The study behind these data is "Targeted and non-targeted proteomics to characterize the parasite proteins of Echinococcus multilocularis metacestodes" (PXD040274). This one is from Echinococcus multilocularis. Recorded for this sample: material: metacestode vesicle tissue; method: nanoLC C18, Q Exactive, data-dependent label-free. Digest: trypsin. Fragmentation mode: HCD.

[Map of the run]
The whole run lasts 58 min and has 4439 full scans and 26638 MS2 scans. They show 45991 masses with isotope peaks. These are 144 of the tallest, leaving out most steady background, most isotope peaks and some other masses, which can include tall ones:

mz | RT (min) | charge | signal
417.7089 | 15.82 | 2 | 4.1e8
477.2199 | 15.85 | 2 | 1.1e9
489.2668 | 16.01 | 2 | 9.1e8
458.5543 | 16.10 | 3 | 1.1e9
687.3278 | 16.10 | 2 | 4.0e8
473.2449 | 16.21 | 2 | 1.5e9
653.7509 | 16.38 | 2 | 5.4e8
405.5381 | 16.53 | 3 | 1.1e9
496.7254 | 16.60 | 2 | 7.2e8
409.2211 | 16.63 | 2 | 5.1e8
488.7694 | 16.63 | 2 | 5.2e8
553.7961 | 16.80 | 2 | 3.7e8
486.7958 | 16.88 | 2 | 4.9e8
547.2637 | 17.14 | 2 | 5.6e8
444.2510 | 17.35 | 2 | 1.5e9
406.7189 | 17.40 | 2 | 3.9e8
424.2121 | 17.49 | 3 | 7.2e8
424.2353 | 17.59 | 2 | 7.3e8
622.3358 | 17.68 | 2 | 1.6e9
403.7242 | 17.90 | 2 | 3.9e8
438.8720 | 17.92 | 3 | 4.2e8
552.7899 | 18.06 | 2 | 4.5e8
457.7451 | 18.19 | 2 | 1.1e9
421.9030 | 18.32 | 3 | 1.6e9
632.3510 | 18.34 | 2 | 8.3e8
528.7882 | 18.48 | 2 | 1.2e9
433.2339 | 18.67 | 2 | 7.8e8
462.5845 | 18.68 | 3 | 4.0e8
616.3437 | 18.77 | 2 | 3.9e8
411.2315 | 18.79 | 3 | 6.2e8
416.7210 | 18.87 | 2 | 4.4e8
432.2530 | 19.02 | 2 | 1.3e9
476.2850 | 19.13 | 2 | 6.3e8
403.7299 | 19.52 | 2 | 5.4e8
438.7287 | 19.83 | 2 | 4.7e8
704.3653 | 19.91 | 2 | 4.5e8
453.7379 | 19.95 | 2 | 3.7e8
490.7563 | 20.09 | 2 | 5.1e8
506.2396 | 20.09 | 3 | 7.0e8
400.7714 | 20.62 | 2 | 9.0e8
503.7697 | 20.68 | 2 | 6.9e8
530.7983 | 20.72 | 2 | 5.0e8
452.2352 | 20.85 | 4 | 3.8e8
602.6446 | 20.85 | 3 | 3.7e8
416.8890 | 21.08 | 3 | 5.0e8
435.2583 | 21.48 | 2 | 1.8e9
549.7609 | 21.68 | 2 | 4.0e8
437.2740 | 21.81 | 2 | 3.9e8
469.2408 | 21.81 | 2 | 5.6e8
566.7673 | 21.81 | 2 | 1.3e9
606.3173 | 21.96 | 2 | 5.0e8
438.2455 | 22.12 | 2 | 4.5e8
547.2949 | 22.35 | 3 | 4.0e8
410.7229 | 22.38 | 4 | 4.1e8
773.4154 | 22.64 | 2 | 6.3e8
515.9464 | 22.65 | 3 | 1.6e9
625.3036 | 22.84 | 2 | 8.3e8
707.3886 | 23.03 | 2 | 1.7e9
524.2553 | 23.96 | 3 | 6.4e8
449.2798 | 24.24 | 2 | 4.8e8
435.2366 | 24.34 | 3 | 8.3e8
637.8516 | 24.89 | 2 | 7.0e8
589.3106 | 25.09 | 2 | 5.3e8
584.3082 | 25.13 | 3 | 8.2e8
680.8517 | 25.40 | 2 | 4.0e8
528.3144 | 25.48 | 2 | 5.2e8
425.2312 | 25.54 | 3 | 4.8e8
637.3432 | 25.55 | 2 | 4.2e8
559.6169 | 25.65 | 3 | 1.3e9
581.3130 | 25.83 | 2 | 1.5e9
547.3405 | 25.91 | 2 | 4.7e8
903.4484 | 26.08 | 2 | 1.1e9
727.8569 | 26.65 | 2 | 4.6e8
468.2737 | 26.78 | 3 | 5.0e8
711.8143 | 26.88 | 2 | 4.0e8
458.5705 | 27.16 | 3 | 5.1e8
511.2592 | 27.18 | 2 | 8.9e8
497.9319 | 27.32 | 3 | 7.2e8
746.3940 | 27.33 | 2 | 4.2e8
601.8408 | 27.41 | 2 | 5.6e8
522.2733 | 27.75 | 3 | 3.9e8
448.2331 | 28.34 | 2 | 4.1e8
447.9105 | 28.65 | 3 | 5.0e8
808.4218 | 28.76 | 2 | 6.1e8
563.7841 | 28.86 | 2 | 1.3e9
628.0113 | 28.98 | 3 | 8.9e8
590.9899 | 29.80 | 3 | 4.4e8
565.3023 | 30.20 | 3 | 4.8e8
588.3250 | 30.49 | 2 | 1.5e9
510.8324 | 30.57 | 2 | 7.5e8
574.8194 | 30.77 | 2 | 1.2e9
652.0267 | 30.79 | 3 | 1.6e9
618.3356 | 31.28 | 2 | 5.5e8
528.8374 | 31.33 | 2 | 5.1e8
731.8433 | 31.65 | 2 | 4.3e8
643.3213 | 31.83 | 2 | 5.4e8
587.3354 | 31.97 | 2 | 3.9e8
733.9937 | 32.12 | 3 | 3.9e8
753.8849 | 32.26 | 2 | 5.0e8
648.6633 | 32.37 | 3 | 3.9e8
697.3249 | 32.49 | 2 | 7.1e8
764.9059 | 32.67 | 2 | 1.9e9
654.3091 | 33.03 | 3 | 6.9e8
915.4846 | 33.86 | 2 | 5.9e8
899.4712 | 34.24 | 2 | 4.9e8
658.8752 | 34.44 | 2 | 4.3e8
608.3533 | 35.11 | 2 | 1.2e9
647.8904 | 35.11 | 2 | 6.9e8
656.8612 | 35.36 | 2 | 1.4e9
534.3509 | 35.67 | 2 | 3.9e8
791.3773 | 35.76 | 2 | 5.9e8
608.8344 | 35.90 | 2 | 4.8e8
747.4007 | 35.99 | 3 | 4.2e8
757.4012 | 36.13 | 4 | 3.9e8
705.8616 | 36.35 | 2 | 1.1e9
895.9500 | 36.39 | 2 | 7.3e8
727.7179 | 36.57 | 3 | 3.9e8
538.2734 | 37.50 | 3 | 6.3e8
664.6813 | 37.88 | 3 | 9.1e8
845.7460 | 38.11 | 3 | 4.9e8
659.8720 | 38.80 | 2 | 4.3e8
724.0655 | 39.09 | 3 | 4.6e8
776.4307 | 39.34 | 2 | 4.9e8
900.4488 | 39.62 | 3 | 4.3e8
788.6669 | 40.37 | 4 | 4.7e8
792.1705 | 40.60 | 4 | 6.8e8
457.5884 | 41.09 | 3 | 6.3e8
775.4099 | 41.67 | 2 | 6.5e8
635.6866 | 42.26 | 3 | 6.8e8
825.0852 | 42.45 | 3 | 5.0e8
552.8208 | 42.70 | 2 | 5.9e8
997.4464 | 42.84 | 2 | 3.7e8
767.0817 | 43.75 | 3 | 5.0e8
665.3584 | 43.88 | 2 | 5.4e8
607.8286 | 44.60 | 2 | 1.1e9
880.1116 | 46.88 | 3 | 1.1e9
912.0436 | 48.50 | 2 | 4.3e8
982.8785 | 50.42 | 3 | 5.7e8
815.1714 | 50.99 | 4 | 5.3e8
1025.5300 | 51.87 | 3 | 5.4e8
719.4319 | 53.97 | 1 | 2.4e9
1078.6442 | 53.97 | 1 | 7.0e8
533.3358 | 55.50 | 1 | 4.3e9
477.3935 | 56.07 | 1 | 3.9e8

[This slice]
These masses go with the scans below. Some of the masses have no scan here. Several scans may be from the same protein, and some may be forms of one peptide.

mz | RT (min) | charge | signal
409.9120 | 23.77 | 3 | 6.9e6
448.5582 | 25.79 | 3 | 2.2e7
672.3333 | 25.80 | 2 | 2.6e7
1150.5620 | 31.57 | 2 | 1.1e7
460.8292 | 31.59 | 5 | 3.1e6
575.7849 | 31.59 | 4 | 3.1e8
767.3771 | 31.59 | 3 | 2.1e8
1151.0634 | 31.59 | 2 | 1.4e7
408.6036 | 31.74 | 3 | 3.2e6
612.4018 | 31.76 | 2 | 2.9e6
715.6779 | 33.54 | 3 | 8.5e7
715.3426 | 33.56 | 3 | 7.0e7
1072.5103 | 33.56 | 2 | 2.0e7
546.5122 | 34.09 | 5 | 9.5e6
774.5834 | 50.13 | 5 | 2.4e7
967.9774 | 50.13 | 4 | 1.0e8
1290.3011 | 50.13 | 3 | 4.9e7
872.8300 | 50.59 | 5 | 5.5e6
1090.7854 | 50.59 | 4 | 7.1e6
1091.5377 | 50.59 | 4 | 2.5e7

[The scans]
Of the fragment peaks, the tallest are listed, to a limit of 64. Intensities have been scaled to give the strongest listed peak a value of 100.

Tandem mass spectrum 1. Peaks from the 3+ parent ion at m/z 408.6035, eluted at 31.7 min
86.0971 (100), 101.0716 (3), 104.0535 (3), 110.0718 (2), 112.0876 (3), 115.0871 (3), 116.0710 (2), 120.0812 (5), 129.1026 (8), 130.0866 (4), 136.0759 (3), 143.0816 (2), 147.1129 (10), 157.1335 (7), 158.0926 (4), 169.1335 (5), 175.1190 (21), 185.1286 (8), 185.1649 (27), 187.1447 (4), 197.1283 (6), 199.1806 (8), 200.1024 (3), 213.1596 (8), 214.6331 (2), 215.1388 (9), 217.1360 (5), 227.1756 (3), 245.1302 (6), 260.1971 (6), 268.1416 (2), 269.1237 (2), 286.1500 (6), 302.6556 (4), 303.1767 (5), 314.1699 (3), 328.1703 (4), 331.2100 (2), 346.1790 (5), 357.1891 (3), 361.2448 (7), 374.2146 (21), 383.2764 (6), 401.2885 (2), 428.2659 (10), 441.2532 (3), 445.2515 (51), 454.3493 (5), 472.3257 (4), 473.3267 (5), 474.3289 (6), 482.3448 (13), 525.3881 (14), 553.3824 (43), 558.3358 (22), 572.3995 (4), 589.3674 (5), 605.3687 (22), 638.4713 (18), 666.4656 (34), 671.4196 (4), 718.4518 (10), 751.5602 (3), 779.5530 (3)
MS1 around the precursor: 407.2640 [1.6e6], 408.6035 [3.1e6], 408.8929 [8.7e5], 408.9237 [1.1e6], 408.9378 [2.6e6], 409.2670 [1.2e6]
Putative peptide: RILVALLAAQR [secure]
Source protein: Annexin (EmuJ_000041200, A0A087VWP5)
Ions assigned: 175.1190 is y1 +R, 303.1767 is y2 +Q, 374.2146 is y3 +A, 445.2515 is y4 +A, 558.3358 is y5 +L, 671.4196 is y6 +L, 383.2764 is b3 +RIL, 482.3448 is b4 +V, 553.3824 is b5 +A, 666.4656 is b6 +L, 779.5530 is b7 +L, 158.0926 is y1-NH3, 286.1500 is y2-NH3, 357.1891 is y3-NH3, 454.3493 is a4, 525.3881 is a5, 638.4713 is a6, 751.5602 is a7, 115.0871 is int. AA-CO, 143.0816 is int. AA, 157.1335 is int. AL-CO, 185.1286 is int. AL, 185.1649 is int. LV-CO, 199.1806 is int. IL-CO, 200.1024 is int. AQ, 213.1596 is int. LV, 227.1756 is int. IL, 86.0971 is imm L/I, 101.0716 is imm Q, 112.0876 is imm R-NH3

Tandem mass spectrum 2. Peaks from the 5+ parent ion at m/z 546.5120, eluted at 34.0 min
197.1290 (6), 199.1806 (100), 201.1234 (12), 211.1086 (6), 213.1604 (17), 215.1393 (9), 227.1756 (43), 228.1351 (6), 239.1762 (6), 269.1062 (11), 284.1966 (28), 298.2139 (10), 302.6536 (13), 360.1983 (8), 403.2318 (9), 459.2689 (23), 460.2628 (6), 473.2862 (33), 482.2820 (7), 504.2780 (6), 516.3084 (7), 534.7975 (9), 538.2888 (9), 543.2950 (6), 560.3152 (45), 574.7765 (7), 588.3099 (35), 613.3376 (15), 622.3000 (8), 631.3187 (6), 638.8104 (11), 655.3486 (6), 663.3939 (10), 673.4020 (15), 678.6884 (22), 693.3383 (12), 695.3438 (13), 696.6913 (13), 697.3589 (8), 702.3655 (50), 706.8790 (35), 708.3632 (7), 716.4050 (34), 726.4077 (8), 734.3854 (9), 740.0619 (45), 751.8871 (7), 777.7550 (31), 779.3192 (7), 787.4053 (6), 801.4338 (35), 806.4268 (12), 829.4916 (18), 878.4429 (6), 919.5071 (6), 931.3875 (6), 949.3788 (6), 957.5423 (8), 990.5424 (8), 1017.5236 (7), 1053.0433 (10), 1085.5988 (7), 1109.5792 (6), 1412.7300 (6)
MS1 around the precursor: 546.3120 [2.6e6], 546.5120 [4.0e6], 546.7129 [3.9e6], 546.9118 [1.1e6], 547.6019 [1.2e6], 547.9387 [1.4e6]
Putative peptide: ILVALLAAQRHEPTEQQLKDIANR selected as M+1 [secure]
Source protein: Annexin (EmuJ_000041200, A0A087VWP5)
Ions assigned: 360.1983 is y3 +ANR, 473.2862 is y4 +I, 588.3099 is y5 +D, 716.4050 is y6 +K, 829.4916 is y7 +L, 957.5423 is y8 +Q, 1085.5988 is y9 +Q, 1412.7300 is y12 +PTE, 706.8790 is y12++, 1017.5236 is y17++, 678.6884 is y17+++, 1053.0433 is y18++ +A, 702.3655 is y18+++, 1109.5792 is y19++ +L, 740.0619 is y19+++, 777.7550 is y20+++ +L, 801.4338 is y21+++ +A, 227.1756 is b2 +IL, 534.7975 is y9-NH3++, 199.1806 is a2, 213.1604 is int. LV, 284.1966 is int. LVA, 298.2139 is int. ALL

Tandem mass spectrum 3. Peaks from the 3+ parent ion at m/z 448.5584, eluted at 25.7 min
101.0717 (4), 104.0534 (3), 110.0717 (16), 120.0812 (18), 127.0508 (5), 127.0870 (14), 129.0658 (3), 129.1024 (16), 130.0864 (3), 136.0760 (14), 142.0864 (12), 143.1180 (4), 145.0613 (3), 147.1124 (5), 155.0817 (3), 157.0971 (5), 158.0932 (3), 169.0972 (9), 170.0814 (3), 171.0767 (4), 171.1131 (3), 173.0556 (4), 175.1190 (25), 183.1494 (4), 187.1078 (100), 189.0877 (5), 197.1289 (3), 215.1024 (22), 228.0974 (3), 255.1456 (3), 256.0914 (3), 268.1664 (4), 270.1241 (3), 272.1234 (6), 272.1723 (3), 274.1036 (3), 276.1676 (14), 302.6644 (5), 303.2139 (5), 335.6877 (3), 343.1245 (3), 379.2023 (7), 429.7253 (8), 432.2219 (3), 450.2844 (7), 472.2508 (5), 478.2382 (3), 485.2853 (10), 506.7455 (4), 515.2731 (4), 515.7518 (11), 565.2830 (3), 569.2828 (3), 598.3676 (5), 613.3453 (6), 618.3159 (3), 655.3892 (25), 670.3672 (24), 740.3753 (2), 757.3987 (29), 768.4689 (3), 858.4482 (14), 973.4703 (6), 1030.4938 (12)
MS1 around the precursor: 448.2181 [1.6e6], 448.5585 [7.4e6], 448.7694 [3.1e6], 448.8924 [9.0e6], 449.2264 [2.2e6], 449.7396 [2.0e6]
Putative peptide: DVVGDTSGYFKR [secure]
Source protein: Annexin (EmuJ_000041200, A0A087VWP5)
Ions assigned: 175.1190 is y1 +R, 303.2139 is y2 +K, 450.2844 is y3 +F, 613.3453 is y4 +Y, 670.3672 is y5 +G, 335.6877 is y5++, 757.3987 is y6 +S, 379.2023 is y6++, 858.4482 is y7 +T, 429.7253 is y7++, 973.4703 is y8 +D, 1030.4938 is y9 +G, 515.7518 is y9++, 565.2830 is y10++ +V, 215.1024 is b2 +DV, 158.0932 is y1-NH3, 740.3753 is y6-NH3, 478.2382 is y8-H2O++, 506.7455 is y9-H2O++, 187.1078 is a2, 127.0508 is int. SG-H2O, 129.1024 is int. VG-CO, 145.0613 is int. SG, 157.0971 is int. VG, 171.0767 is int. TS-H2O, 173.0556 is int. GD, 189.0877 is int. TS, 256.0914 is int. GDT-H2O, 272.1234 is int. VGD, 274.1036 is int. GDT, 120.0812 is imm F, 136.0760 is imm Y
Likely interfering peptide: GAIGINVPR [z=2] - 129.0658 is b2, 272.1723 is y2, 485.2853 is y4, 598.3676 is y5, 655.3892 is y6, 768.4689 is y7

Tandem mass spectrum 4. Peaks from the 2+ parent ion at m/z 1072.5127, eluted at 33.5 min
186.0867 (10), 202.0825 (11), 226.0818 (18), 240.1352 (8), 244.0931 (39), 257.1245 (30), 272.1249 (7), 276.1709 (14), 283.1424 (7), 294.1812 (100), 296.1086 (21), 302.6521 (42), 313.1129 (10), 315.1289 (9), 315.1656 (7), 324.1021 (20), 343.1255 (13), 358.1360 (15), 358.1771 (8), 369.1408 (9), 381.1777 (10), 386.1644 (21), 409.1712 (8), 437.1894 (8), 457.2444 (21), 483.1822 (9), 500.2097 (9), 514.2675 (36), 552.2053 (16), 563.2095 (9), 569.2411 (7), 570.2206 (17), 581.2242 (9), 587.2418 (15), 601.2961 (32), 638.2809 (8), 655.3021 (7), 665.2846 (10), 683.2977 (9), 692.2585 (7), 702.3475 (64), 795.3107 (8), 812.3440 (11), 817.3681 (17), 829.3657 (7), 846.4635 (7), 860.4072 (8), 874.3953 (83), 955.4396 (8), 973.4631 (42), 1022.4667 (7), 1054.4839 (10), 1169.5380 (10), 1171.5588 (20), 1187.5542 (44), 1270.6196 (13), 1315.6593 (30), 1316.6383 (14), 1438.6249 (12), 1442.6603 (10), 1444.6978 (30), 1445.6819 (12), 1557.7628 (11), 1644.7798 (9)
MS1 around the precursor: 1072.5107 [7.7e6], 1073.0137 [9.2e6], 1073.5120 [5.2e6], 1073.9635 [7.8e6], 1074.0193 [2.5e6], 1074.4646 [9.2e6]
Putative peptide: AANENSLEKDVVGDTSGYFK [secure]
Source protein: Annexin (EmuJ_000041200, A0A087VWP5)
Ions assigned: 294.1812 is y2 +FK, 457.2444 is y3 +Y, 514.2675 is y4 +G, 601.2961 is y5 +S, 702.3475 is y6 +T, 817.3681 is y7 +D, 874.3953 is y8 +G, 973.4631 is y9 +V, 1187.5542 is y11 +DV, 1315.6593 is y12 +K, 1444.6978 is y13 +E, 1557.7628 is y14 +L, 257.1245 is b3 +AAN, 386.1644 is b4 +E, 500.2097 is b5 +N, 587.2418 is b6 +S, 829.3657 is b8 +LE, 1171.5588 is b11 +KDV, 1270.6196 is b12 +V, 1442.6603 is b14 +GD, 276.1709 is y2-H2O, 955.4396 is y9-H2O, 1169.5380 is y11-H2O, 369.1408 is b4-NH3, 483.1822 is b5-NH3, 569.2411 is b6-H2O, 570.2206 is b6-NH3, 683.2977 is b7-NH3, 812.3440 is b8-NH3, 1054.4839 is b10-H2O, 186.0867 is int. AN, 202.0825 is int. NS, 226.0818 is int. NE-H2O, 244.0931 is int. NE, 272.1249 is int. VGD, 315.1289 is int. ANE, 315.1656 is int. NSL, 358.1360 is int. NEN, 409.1712 is int. TSGY

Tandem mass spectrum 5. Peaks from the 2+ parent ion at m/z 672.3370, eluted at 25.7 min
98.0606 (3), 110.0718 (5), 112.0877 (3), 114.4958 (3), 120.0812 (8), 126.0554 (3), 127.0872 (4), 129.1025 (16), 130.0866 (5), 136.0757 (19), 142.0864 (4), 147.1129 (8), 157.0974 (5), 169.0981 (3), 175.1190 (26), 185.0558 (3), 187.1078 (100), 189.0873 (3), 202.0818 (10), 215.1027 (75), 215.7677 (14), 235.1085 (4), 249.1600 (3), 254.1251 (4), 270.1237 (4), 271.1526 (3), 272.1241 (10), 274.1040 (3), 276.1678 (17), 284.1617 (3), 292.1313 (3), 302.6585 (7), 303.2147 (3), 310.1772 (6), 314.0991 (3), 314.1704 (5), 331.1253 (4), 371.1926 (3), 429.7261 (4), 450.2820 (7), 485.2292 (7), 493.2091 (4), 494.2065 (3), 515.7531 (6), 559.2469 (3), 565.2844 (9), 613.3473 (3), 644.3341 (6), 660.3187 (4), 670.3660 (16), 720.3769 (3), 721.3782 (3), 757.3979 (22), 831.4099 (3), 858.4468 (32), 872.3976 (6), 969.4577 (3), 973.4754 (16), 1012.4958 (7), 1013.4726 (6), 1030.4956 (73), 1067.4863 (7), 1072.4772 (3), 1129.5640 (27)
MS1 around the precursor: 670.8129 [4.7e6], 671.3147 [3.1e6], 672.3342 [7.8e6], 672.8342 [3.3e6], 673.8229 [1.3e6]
Same neutral mass as scan 3, in a different charge state and at about the same time. The peaks in common include scan 3's y5, y6, y7, y7++, y8, y9, y9++ and y10++.
Putative peptide: DVVGDTSGYFKR [secure]
Source protein: Annexin (EmuJ_000041200, A0A087VWP5)
Ions assigned: 175.1190 is y1 +R, 303.2147 is y2 +K, 450.2820 is y3 +F, 613.3473 is y4 +Y, 670.3660 is y5 +G, 757.3979 is y6 +S, 858.4468 is y7 +T, 429.7261 is y7++, 973.4754 is y8 +D, 1030.4956 is y9 +G, 515.7531 is y9++, 1129.5640 is y10 +V, 565.2844 is y10++, 215.1027 is b2 +DV, 314.1704 is b3 +V, 371.1926 is b4 +G, 1012.4958 is y9-H2O, 1013.4726 is y9-NH3, 187.1078 is a2, 129.1025 is int. VG-CO, 157.0974 is int. VG, 189.0873 is int. TS, 272.1241 is int. VGD, 274.1040 is int. GDT, 112.0877 is imm R-NH3, 120.0812 is imm F, 136.0757 is imm Y

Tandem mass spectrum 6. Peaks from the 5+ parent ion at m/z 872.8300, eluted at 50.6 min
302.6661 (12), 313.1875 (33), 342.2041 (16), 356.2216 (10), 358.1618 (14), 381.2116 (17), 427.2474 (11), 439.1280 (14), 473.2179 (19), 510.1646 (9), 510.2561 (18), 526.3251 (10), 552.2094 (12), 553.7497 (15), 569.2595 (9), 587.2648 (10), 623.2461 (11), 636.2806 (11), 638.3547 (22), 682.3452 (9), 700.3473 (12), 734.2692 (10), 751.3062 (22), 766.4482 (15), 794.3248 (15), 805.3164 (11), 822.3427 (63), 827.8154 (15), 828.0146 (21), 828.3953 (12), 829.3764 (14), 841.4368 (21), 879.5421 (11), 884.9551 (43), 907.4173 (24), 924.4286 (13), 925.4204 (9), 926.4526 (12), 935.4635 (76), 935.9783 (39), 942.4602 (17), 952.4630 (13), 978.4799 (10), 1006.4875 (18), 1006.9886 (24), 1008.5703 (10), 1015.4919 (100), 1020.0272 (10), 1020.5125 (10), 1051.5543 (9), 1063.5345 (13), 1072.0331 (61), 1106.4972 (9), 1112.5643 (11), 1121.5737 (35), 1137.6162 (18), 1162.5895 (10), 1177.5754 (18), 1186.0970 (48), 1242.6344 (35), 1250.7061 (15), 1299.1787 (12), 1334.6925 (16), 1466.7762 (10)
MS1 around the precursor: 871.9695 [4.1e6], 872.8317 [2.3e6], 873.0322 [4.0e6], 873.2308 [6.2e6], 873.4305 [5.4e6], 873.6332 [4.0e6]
Putative peptide: AQLC[+57.0215]YDAINGAGTDELALIEVIC[+57.0215]TSTNSEIEELKKEYAK [secure]
Source protein: Annexin (EmuJ_000041200, A0A087VWP5)
Ions assigned: 381.2116 is y3 +YAK, 510.2561 is y4 +E, 638.3547 is y5 +K, 766.4482 is y6 +K, 879.5421 is y7 +L, 1008.5703 is y8 +E, 1137.6162 is y9 +E, 1250.7061 is y10 +I, 1466.7762 is y12 +SE, 841.4368 is y14++ +TN, 884.9551 is y15++ +S, 1015.4919 is y17++ +C[+57.0215]T, 1072.0331 is y18++ +I, 1121.5737 is y19++ +V, 1186.0970 is y20++ +E, 1242.6344 is y21++ +I, 1299.1787 is y22++ +L, 1334.6925 is y23++ +A, 313.1875 is b3 +AQL, 473.2179 is b4 +C[+57.0215], 636.2806 is b5 +Y, 751.3062 is b6 +D, 822.3427 is b7 +A, 1106.4972 is b10 +ING, 1006.4875 is y17-H2O++, 1006.9886 is y17-NH3++, 1063.5345 is y18-NH3++, 1112.5643 is y19-H2O++, 1177.5754 is y20-NH3++, 805.3164 is b7-NH3, 342.2041 is int. IEV, 358.1618 is int. DEL, 439.1280 is int. C[+57.0215]YD, 510.1646 is int. C[+57.0215]YDA, 552.2094 is int. LC[+57.0215]YD

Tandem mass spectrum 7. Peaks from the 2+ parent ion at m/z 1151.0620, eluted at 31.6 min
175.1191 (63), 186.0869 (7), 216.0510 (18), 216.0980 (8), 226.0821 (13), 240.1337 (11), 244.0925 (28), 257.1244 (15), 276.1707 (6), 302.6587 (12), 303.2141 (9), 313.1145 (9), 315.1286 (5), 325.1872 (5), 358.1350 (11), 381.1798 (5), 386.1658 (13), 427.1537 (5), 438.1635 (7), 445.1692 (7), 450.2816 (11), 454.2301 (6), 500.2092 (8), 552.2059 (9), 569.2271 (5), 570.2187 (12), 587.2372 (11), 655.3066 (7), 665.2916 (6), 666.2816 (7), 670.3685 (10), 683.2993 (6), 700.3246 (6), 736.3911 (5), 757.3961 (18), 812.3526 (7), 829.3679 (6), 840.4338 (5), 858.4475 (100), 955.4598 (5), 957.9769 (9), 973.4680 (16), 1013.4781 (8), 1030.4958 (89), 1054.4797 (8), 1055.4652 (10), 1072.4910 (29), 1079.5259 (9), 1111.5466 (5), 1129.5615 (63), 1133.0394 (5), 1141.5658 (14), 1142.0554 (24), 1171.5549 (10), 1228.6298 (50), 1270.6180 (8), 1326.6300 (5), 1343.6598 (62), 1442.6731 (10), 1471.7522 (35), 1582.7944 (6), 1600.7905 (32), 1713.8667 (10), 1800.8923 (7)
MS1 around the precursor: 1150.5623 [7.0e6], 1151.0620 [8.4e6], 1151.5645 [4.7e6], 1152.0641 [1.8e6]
Putative peptide: AANENSLEKDVVGDTSGYFKR selected as M+1 [secure]
Source protein: Annexin (EmuJ_000041200, A0A087VWP5)
Ions assigned: 175.1191 is y1 +R, 303.2141 is y2 +K, 450.2816 is y3 +F, 670.3685 is y5 +GY, 757.3961 is y6 +S, 858.4475 is y7 +T, 973.4680 is y8 +D, 1030.4958 is y9 +G, 1129.5615 is y10 +V, 1228.6298 is y11 +V, 1343.6598 is y12 +D, 1471.7522 is y13 +K, 1600.7905 is y14 +E, 1713.8667 is y15 +L, 1800.8923 is y16 +S, 957.9769 is y17++ +N, 1079.5259 is y19++ +NE, 257.1244 is b3 +AAN, 386.1658 is b4 +E, 500.2092 is b5 +N, 587.2372 is b6 +S, 700.3246 is b7 +L, 829.3679 is b8 +E, 1072.4910 is b10 +KD, 1171.5549 is b11 +V, 1270.6180 is b12 +V, 1442.6731 is b14 +GD, 840.4338 is y7-H2O, 955.4598 is y8-H2O, 1013.4781 is y9-NH3, 1111.5466 is y10-H2O, 1326.6300 is y12-NH3, 1582.7944 is y14-H2O, 569.2271 is b6-H2O, 570.2187 is b6-NH3, 683.2993 is b7-NH3, 812.3526 is b8-NH3, 1054.4797 is b10-H2O, 1055.4652 is b10-NH3, 1141.5658 is p-H2O++, 1142.0554 is p-NH3++, 186.0869 is int. AN, 216.0980 is int. NE-CO, 226.0821 is int. NE-H2O, 244.0925 is int. NE, 276.1707 is int. FK, 315.1286 is int. ANE, 358.1350 is int. NEN, 445.1692 is int. NENS

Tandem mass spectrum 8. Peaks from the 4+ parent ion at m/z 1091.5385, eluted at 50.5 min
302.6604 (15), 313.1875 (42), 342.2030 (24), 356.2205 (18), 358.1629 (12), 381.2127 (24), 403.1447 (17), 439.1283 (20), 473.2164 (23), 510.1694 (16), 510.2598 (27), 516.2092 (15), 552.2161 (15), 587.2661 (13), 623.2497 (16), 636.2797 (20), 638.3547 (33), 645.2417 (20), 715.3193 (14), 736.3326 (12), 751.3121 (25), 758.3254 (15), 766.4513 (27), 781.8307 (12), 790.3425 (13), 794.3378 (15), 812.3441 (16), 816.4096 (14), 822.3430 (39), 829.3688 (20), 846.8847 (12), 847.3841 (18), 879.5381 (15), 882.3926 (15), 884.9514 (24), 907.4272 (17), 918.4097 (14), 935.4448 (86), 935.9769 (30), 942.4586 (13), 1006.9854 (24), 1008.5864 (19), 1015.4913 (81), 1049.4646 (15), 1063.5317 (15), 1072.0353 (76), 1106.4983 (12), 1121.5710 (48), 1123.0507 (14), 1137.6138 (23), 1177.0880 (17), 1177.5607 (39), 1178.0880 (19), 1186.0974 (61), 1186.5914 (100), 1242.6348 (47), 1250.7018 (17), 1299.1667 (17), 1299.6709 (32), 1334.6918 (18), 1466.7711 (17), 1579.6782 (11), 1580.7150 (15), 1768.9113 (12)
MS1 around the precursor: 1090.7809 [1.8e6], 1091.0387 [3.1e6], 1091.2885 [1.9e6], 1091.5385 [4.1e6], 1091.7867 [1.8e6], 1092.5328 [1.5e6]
Putative peptide: AQLC[+57.0215]YDAINGAGTDELALIEVIC[+57.0215]TSTNSEIEELKKEYAK selected as M+3 [secure]
Source protein: Annexin (EmuJ_000041200, A0A087VWP5)
Ions assigned: 381.2127 is y3 +YAK, 510.2598 is y4 +E, 638.3547 is y5 +K, 766.4513 is y6 +K, 879.5381 is y7 +L, 1008.5864 is y8 +E, 1137.6138 is y9 +E, 1250.7018 is y10 +I, 1466.7711 is y12 +SE, 1768.9113 is y15 +STN, 884.9514 is y15++, 1015.4913 is y17++ +C[+57.0215]T, 1072.0353 is y18++ +I, 1121.5710 is y19++ +V, 1186.0974 is y20++ +E, 1242.6348 is y21++ +I, 1299.1667 is y22++ +L, 1334.6918 is y23++ +A, 313.1875 is b3 +AQL, 473.2164 is b4 +C[+57.0215], 636.2797 is b5 +Y, 751.3121 is b6 +D, 822.3430 is b7 +A, 935.4448 is b8 +I, 1049.4646 is b9 +N, 1106.4983 is b10 +G, 1579.6782 is b15, 1006.9854 is y17-NH3++, 1063.5317 is y18-NH3++, 1177.0880 is y20-H2O++, 1177.5607 is y20-NH3++, 918.4097 is b8-NH3, 342.2030 is int. IEV, 356.2205 is int. LIE, 358.1629 is int. DEL, 403.1447 is int. GTDE, 439.1283 is int. C[+57.0215]YD, 510.1694 is int. C[+57.0215]YDA, 552.2161 is int. LC[+57.0215]YD, 1186.5914 is y20++ iso1, 1299.6709 is y22++ iso1

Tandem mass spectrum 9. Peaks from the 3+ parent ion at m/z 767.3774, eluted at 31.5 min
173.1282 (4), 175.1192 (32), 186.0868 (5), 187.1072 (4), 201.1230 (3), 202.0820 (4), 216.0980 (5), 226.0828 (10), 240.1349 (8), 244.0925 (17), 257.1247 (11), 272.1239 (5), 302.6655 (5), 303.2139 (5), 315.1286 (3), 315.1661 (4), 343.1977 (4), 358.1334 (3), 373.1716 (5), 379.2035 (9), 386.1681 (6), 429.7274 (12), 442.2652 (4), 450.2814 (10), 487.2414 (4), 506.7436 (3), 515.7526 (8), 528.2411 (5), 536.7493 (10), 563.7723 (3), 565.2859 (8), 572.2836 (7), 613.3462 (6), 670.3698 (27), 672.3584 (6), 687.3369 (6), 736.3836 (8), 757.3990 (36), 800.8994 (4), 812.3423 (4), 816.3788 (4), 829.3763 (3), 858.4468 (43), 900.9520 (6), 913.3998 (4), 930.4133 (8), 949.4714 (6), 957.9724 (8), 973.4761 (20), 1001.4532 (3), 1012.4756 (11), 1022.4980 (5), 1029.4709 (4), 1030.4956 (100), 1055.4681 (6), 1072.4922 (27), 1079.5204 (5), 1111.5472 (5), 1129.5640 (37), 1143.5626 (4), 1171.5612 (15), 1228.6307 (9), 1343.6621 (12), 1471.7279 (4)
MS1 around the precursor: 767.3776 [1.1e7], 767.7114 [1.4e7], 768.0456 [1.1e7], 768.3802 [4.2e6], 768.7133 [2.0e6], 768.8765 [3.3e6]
Relative to scan 4, this peptide measures about 156.10 Da heavier. Shared peaks include scan 4's b3, b4, b8 and b11. Moved by the same mass: scan 4's y2 to 450.2814 (y3 here), y3 to 613.3462 (y4 here), y4 to 670.3698 (y5 here), y5 to 757.3990 (y6 here), y6 to 858.4468 (y7 here).
Putative peptide: AANENSLEKDVVGDTSGYFKR [secure]
Source protein: Annexin (EmuJ_000041200, A0A087VWP5)
Ions assigned: 175.1192 is y1 +R, 303.2139 is y2 +K, 450.2814 is y3 +F, 613.3462 is y4 +Y, 670.3698 is y5 +G, 757.3990 is y6 +S, 379.2035 is y6++, 858.4468 is y7 +T, 429.7274 is y7++, 973.4761 is y8 +D, 487.2414 is y8++, 1030.4956 is y9 +G, 515.7526 is y9++, 1129.5640 is y10 +V, 565.2859 is y10++, 1228.6307 is y11 +V, 1343.6621 is y12 +D, 736.3836 is y13++ +K, 800.8994 is y14++ +E, 1022.4980 is y18++, 1079.5204 is y19++ +N, 257.1247 is b3 +AAN, 386.1681 is b4 +E, 829.3763 is b8, 1072.4922 is b10 +KD, 536.7493 is b10++, 1171.5612 is b11 +V, 506.7436 is y9-H2O++, 1111.5472 is y10-H2O, 949.4714 is y17-NH3++, 812.3423 is b8-NH3, 1055.4681 is b10-NH3, 528.2411 is b10-NH3++, 1143.5626 is a11, 173.1282 is int. SL-CO, 186.0868 is int. AN, 201.1230 is int. SL, 202.0820 is int. NS, 216.0980 is int. NE-CO, 226.0828 is int. NE-H2O, 244.0925 is int. NE, 272.1239 is int. VGD, 315.1286 is int. ANE, 315.1661 is int. NSL, 343.1977 is int. KDV, 358.1334 is int. NEN, 373.1716 is int. EKD, 442.2652 is int. KDVV

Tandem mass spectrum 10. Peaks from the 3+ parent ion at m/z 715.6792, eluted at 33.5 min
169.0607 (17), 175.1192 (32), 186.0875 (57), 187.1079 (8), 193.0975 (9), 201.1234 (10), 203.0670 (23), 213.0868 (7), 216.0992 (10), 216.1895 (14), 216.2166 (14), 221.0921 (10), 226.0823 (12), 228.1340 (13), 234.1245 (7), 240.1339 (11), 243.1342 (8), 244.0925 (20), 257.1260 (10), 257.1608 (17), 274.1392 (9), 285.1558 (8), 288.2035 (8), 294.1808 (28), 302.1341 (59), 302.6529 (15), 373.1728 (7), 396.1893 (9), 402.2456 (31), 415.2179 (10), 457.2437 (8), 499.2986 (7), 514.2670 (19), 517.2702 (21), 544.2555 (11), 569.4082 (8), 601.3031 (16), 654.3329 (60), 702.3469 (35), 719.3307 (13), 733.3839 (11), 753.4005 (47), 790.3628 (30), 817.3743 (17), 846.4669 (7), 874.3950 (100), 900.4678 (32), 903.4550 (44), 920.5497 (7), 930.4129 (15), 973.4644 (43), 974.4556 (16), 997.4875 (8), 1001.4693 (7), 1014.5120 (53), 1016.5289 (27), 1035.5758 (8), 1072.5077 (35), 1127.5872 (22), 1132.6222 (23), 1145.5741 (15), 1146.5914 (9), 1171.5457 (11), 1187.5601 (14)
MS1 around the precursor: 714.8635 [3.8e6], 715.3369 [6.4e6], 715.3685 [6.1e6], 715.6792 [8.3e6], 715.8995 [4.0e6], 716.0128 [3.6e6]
Putative peptide: AANENSLEKDVVGDTSGYFK selected as M+1 [secure]
Source protein: Annexin (EmuJ_000041200, A0A087VWP5)
Ions assigned: 294.1808 is y2 +FK, 457.2437 is y3 +Y, 514.2670 is y4 +G, 601.3031 is y5 +S, 702.3469 is y6 +T, 817.3743 is y7 +D, 874.3950 is y8 +G, 973.4644 is y9 +V, 1187.5601 is y11 +DV, 1001.4693 is y18++, 257.1260 is b3 +AAN, 1072.5077 is b10, 1171.5457 is b11 +V, 373.1728 is int. EKD

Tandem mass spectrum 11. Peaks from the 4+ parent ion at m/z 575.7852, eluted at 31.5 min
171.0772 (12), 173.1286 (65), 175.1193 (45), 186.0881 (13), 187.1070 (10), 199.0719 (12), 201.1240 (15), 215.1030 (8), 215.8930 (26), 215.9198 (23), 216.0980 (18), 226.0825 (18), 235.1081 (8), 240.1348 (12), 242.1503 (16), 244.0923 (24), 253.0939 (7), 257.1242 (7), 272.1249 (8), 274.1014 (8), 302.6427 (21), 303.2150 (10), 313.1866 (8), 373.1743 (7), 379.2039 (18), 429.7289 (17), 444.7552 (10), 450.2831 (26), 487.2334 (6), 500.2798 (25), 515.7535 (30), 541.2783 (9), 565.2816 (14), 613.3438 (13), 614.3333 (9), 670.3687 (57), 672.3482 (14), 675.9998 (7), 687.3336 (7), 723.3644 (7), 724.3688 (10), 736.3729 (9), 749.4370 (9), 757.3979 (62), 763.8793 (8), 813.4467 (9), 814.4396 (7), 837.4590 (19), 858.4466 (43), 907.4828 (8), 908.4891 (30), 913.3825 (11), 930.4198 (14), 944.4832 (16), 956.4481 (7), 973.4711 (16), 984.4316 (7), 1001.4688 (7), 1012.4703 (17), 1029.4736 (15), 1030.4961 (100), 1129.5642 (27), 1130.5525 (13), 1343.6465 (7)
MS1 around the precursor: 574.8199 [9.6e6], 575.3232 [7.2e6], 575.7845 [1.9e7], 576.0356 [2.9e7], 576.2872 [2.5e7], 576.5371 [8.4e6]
The same neutral mass as scan 9, in a different charge state and at about the same time. Shared peaks include scan 9's y8, y8++, y9, y9++, y10, y10++, y12 and y13++.
Putative peptide: AANENSLEKDVVGDTSGYFKR [secure]
Source protein: Annexin (EmuJ_000041200, A0A087VWP5)
Ions assigned: 175.1193 is y1 +R, 303.2150 is y2 +K, 450.2831 is y3 +F, 613.3438 is y4 +Y, 670.3687 is y5 +G, 757.3979 is y6 +S, 379.2039 is y6++, 858.4466 is y7 +T, 429.7289 is y7++, 973.4711 is y8 +D, 487.2334 is y8++, 1030.4961 is y9 +G, 515.7535 is y9++, 1129.5642 is y10 +V, 565.2816 is y10++, 1343.6465 is y12 +DV, 736.3729 is y13++ +K, 257.1242 is b3 +AAN, 956.4481 is y8-NH3, 1012.4703 is y9-H2O, 173.1286 is int. SL-CO, 186.0881 is int. AN, 187.1070 is int. DV-CO, 201.1240 is int. SL, 215.1030 is int. DV, 216.0980 is int. NE-CO, 226.0825 is int. NE-H2O, 244.0923 is int. NE, 272.1249 is int. VGD, 274.1014 is int. GDT, 373.1743 is int. EKD
Likely interfering peptide: AGIALNDTFVK [z=2] - 242.1503 is b3, 313.1866 is b4, 723.3644 is y6, 907.4828 is y8

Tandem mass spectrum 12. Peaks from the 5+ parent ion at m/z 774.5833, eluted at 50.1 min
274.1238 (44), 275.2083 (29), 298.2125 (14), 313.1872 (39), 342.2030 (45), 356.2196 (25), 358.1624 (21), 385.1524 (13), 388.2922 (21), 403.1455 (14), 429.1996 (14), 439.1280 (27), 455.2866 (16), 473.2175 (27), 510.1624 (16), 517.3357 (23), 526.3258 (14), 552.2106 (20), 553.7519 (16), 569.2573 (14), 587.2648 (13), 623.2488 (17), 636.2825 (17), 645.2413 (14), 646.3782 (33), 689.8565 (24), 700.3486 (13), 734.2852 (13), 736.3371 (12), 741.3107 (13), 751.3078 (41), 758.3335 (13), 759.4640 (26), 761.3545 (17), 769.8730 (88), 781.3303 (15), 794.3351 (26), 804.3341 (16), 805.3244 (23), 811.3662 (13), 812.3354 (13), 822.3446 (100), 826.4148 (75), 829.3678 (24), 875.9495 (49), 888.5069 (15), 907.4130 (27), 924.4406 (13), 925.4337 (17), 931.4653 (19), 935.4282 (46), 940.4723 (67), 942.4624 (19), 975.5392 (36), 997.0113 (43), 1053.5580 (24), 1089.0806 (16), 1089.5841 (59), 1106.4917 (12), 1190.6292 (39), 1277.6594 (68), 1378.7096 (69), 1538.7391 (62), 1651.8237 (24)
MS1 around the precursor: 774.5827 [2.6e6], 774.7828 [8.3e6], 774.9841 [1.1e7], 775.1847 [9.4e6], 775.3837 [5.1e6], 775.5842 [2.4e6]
Relative to scan 6, this peptide measures about 491.23 Da lighter. Shared peaks include that scan's b3, b4, b5, b6, b7 and b10. Shifted by that mass: scan 6's y6 to 275.2083 (y2 here), y8 to 517.3357 (y4 here), y9 to 646.3782 (y5 here), y10 to 759.4640 (y6 here), y12 to 975.5392 (y8 here).
Putative peptide: AQLC[+57.0215]YDAINGAGTDELALIEVIC[+57.0215]TSTNSEIEELKK [secure]
Source protein: Annexin (EmuJ_000041200, A0A087VWP5)
Ions assigned: 275.2083 is y2 +KK, 388.2922 is y3 +L, 517.3357 is y4 +E, 646.3782 is y5 +E, 759.4640 is y6 +I, 888.5069 is y7 +E, 975.5392 is y8 +S, 1089.5841 is y9 +N, 1190.6292 is y10 +T, 1277.6594 is y11 +S, 1378.7096 is y12 +T, 689.8565 is y12++, 1538.7391 is y13 +C[+57.0215], 769.8730 is y13++, 1651.8237 is y14 +I, 826.4148 is y14++, 875.9495 is y15++ +V, 940.4723 is y16++ +E, 997.0113 is y17++ +I, 1053.5580 is y18++ +L, 1089.0806 is y19++ +A, 313.1872 is b3 +AQL, 473.2175 is b4 +C[+57.0215], 636.2825 is b5 +Y, 751.3078 is b6 +D, 822.3446 is b7 +A, 935.4282 is b8 +I, 1106.4917 is b10 +NG, 761.3545 is y13-NH3++, 931.4653 is y16-H2O++, 734.2852 is b6-NH3, 804.3341 is b7-H2O, 805.3244 is b7-NH3, 274.1238 is int. LC[+57.0215], 298.2125 is int. LAL, 342.2030 is int. IEV, 356.2196 is int. LIE, 358.1624 is int. DEL, 403.1455 is int. GTDE, 429.1996 is int. DELA, 439.1280 is int. C[+57.0215]YD, 455.2866 is int. LIEV, 510.1624 is int. C[+57.0215]YDA, 552.2106 is int. LC[+57.0215]YD

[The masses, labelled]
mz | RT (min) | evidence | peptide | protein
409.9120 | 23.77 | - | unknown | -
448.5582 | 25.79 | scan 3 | DVVGDTSGYFKR | Annexin (A0A087VWP5)
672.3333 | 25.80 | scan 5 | DVVGDTSGYFKR | Annexin (A0A087VWP5)
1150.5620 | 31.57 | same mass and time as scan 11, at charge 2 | AANENSLEKDVVGDTSGYFKR | Annexin (A0A087VWP5)
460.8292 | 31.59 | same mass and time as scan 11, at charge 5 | AANENSLEKDVVGDTSGYFKR | Annexin (A0A087VWP5)
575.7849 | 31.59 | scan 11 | AANENSLEKDVVGDTSGYFKR | Annexin (A0A087VWP5)
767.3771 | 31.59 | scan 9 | AANENSLEKDVVGDTSGYFKR | Annexin (A0A087VWP5)
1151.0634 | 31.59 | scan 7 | AANENSLEKDVVGDTSGYFKR selected as M+1 | Annexin (A0A087VWP5)
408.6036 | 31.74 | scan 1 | RILVALLAAQR | Annexin (A0A087VWP5)
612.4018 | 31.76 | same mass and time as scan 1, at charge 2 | RILVALLAAQR | Annexin (A0A087VWP5)
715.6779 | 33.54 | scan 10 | AANENSLEKDVVGDTSGYFK selected as M+1 | Annexin (A0A087VWP5)
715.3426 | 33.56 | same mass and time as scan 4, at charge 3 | AANENSLEKDVVGDTSGYFK | Annexin (A0A087VWP5)
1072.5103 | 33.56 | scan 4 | AANENSLEKDVVGDTSGYFK | Annexin (A0A087VWP5)
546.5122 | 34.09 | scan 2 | ILVALLAAQRHEPTEQQLKDIANR selected as M+1 | Annexin (A0A087VWP5)
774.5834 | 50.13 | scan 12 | AQLC[+57.0215]YDAINGAGTDELALIEVIC[+57.0215]TSTNSEIEELKK | Annexin (A0A087VWP5)
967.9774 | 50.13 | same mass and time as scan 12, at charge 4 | AQLC[+57.0215]YDAINGAGTDELALIEVIC[+57.0215]TSTNSEIEELKK | Annexin (A0A087VWP5)
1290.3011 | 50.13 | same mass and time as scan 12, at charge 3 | AQLC[+57.0215]YDAINGAGTDELALIEVIC[+57.0215]TSTNSEIEELKK | Annexin (A0A087VWP5)
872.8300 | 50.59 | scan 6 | AQLC[+57.0215]YDAINGAGTDELALIEVIC[+57.0215]TSTNSEIEELKKEYAK | Annexin (A0A087VWP5)
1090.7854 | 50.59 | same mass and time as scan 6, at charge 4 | AQLC[+57.0215]YDAINGAGTDELALIEVIC[+57.0215]TSTNSEIEELKKEYAK | Annexin (A0A087VWP5)
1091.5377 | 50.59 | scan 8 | AQLC[+57.0215]YDAINGAGTDELALIEVIC[+57.0215]TSTNSEIEELKKEYAK selected as M+3 | Annexin (A0A087VWP5)

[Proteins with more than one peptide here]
- Scans 1, 2, 3, 4, 5, 6, 7, 8, 9, 10, 11 and 12: 7 peptides of Annexin (EmuJ_000041200, A0A087VWP5). These scans cover residues 100-138 and 146-190 of its 348 residues.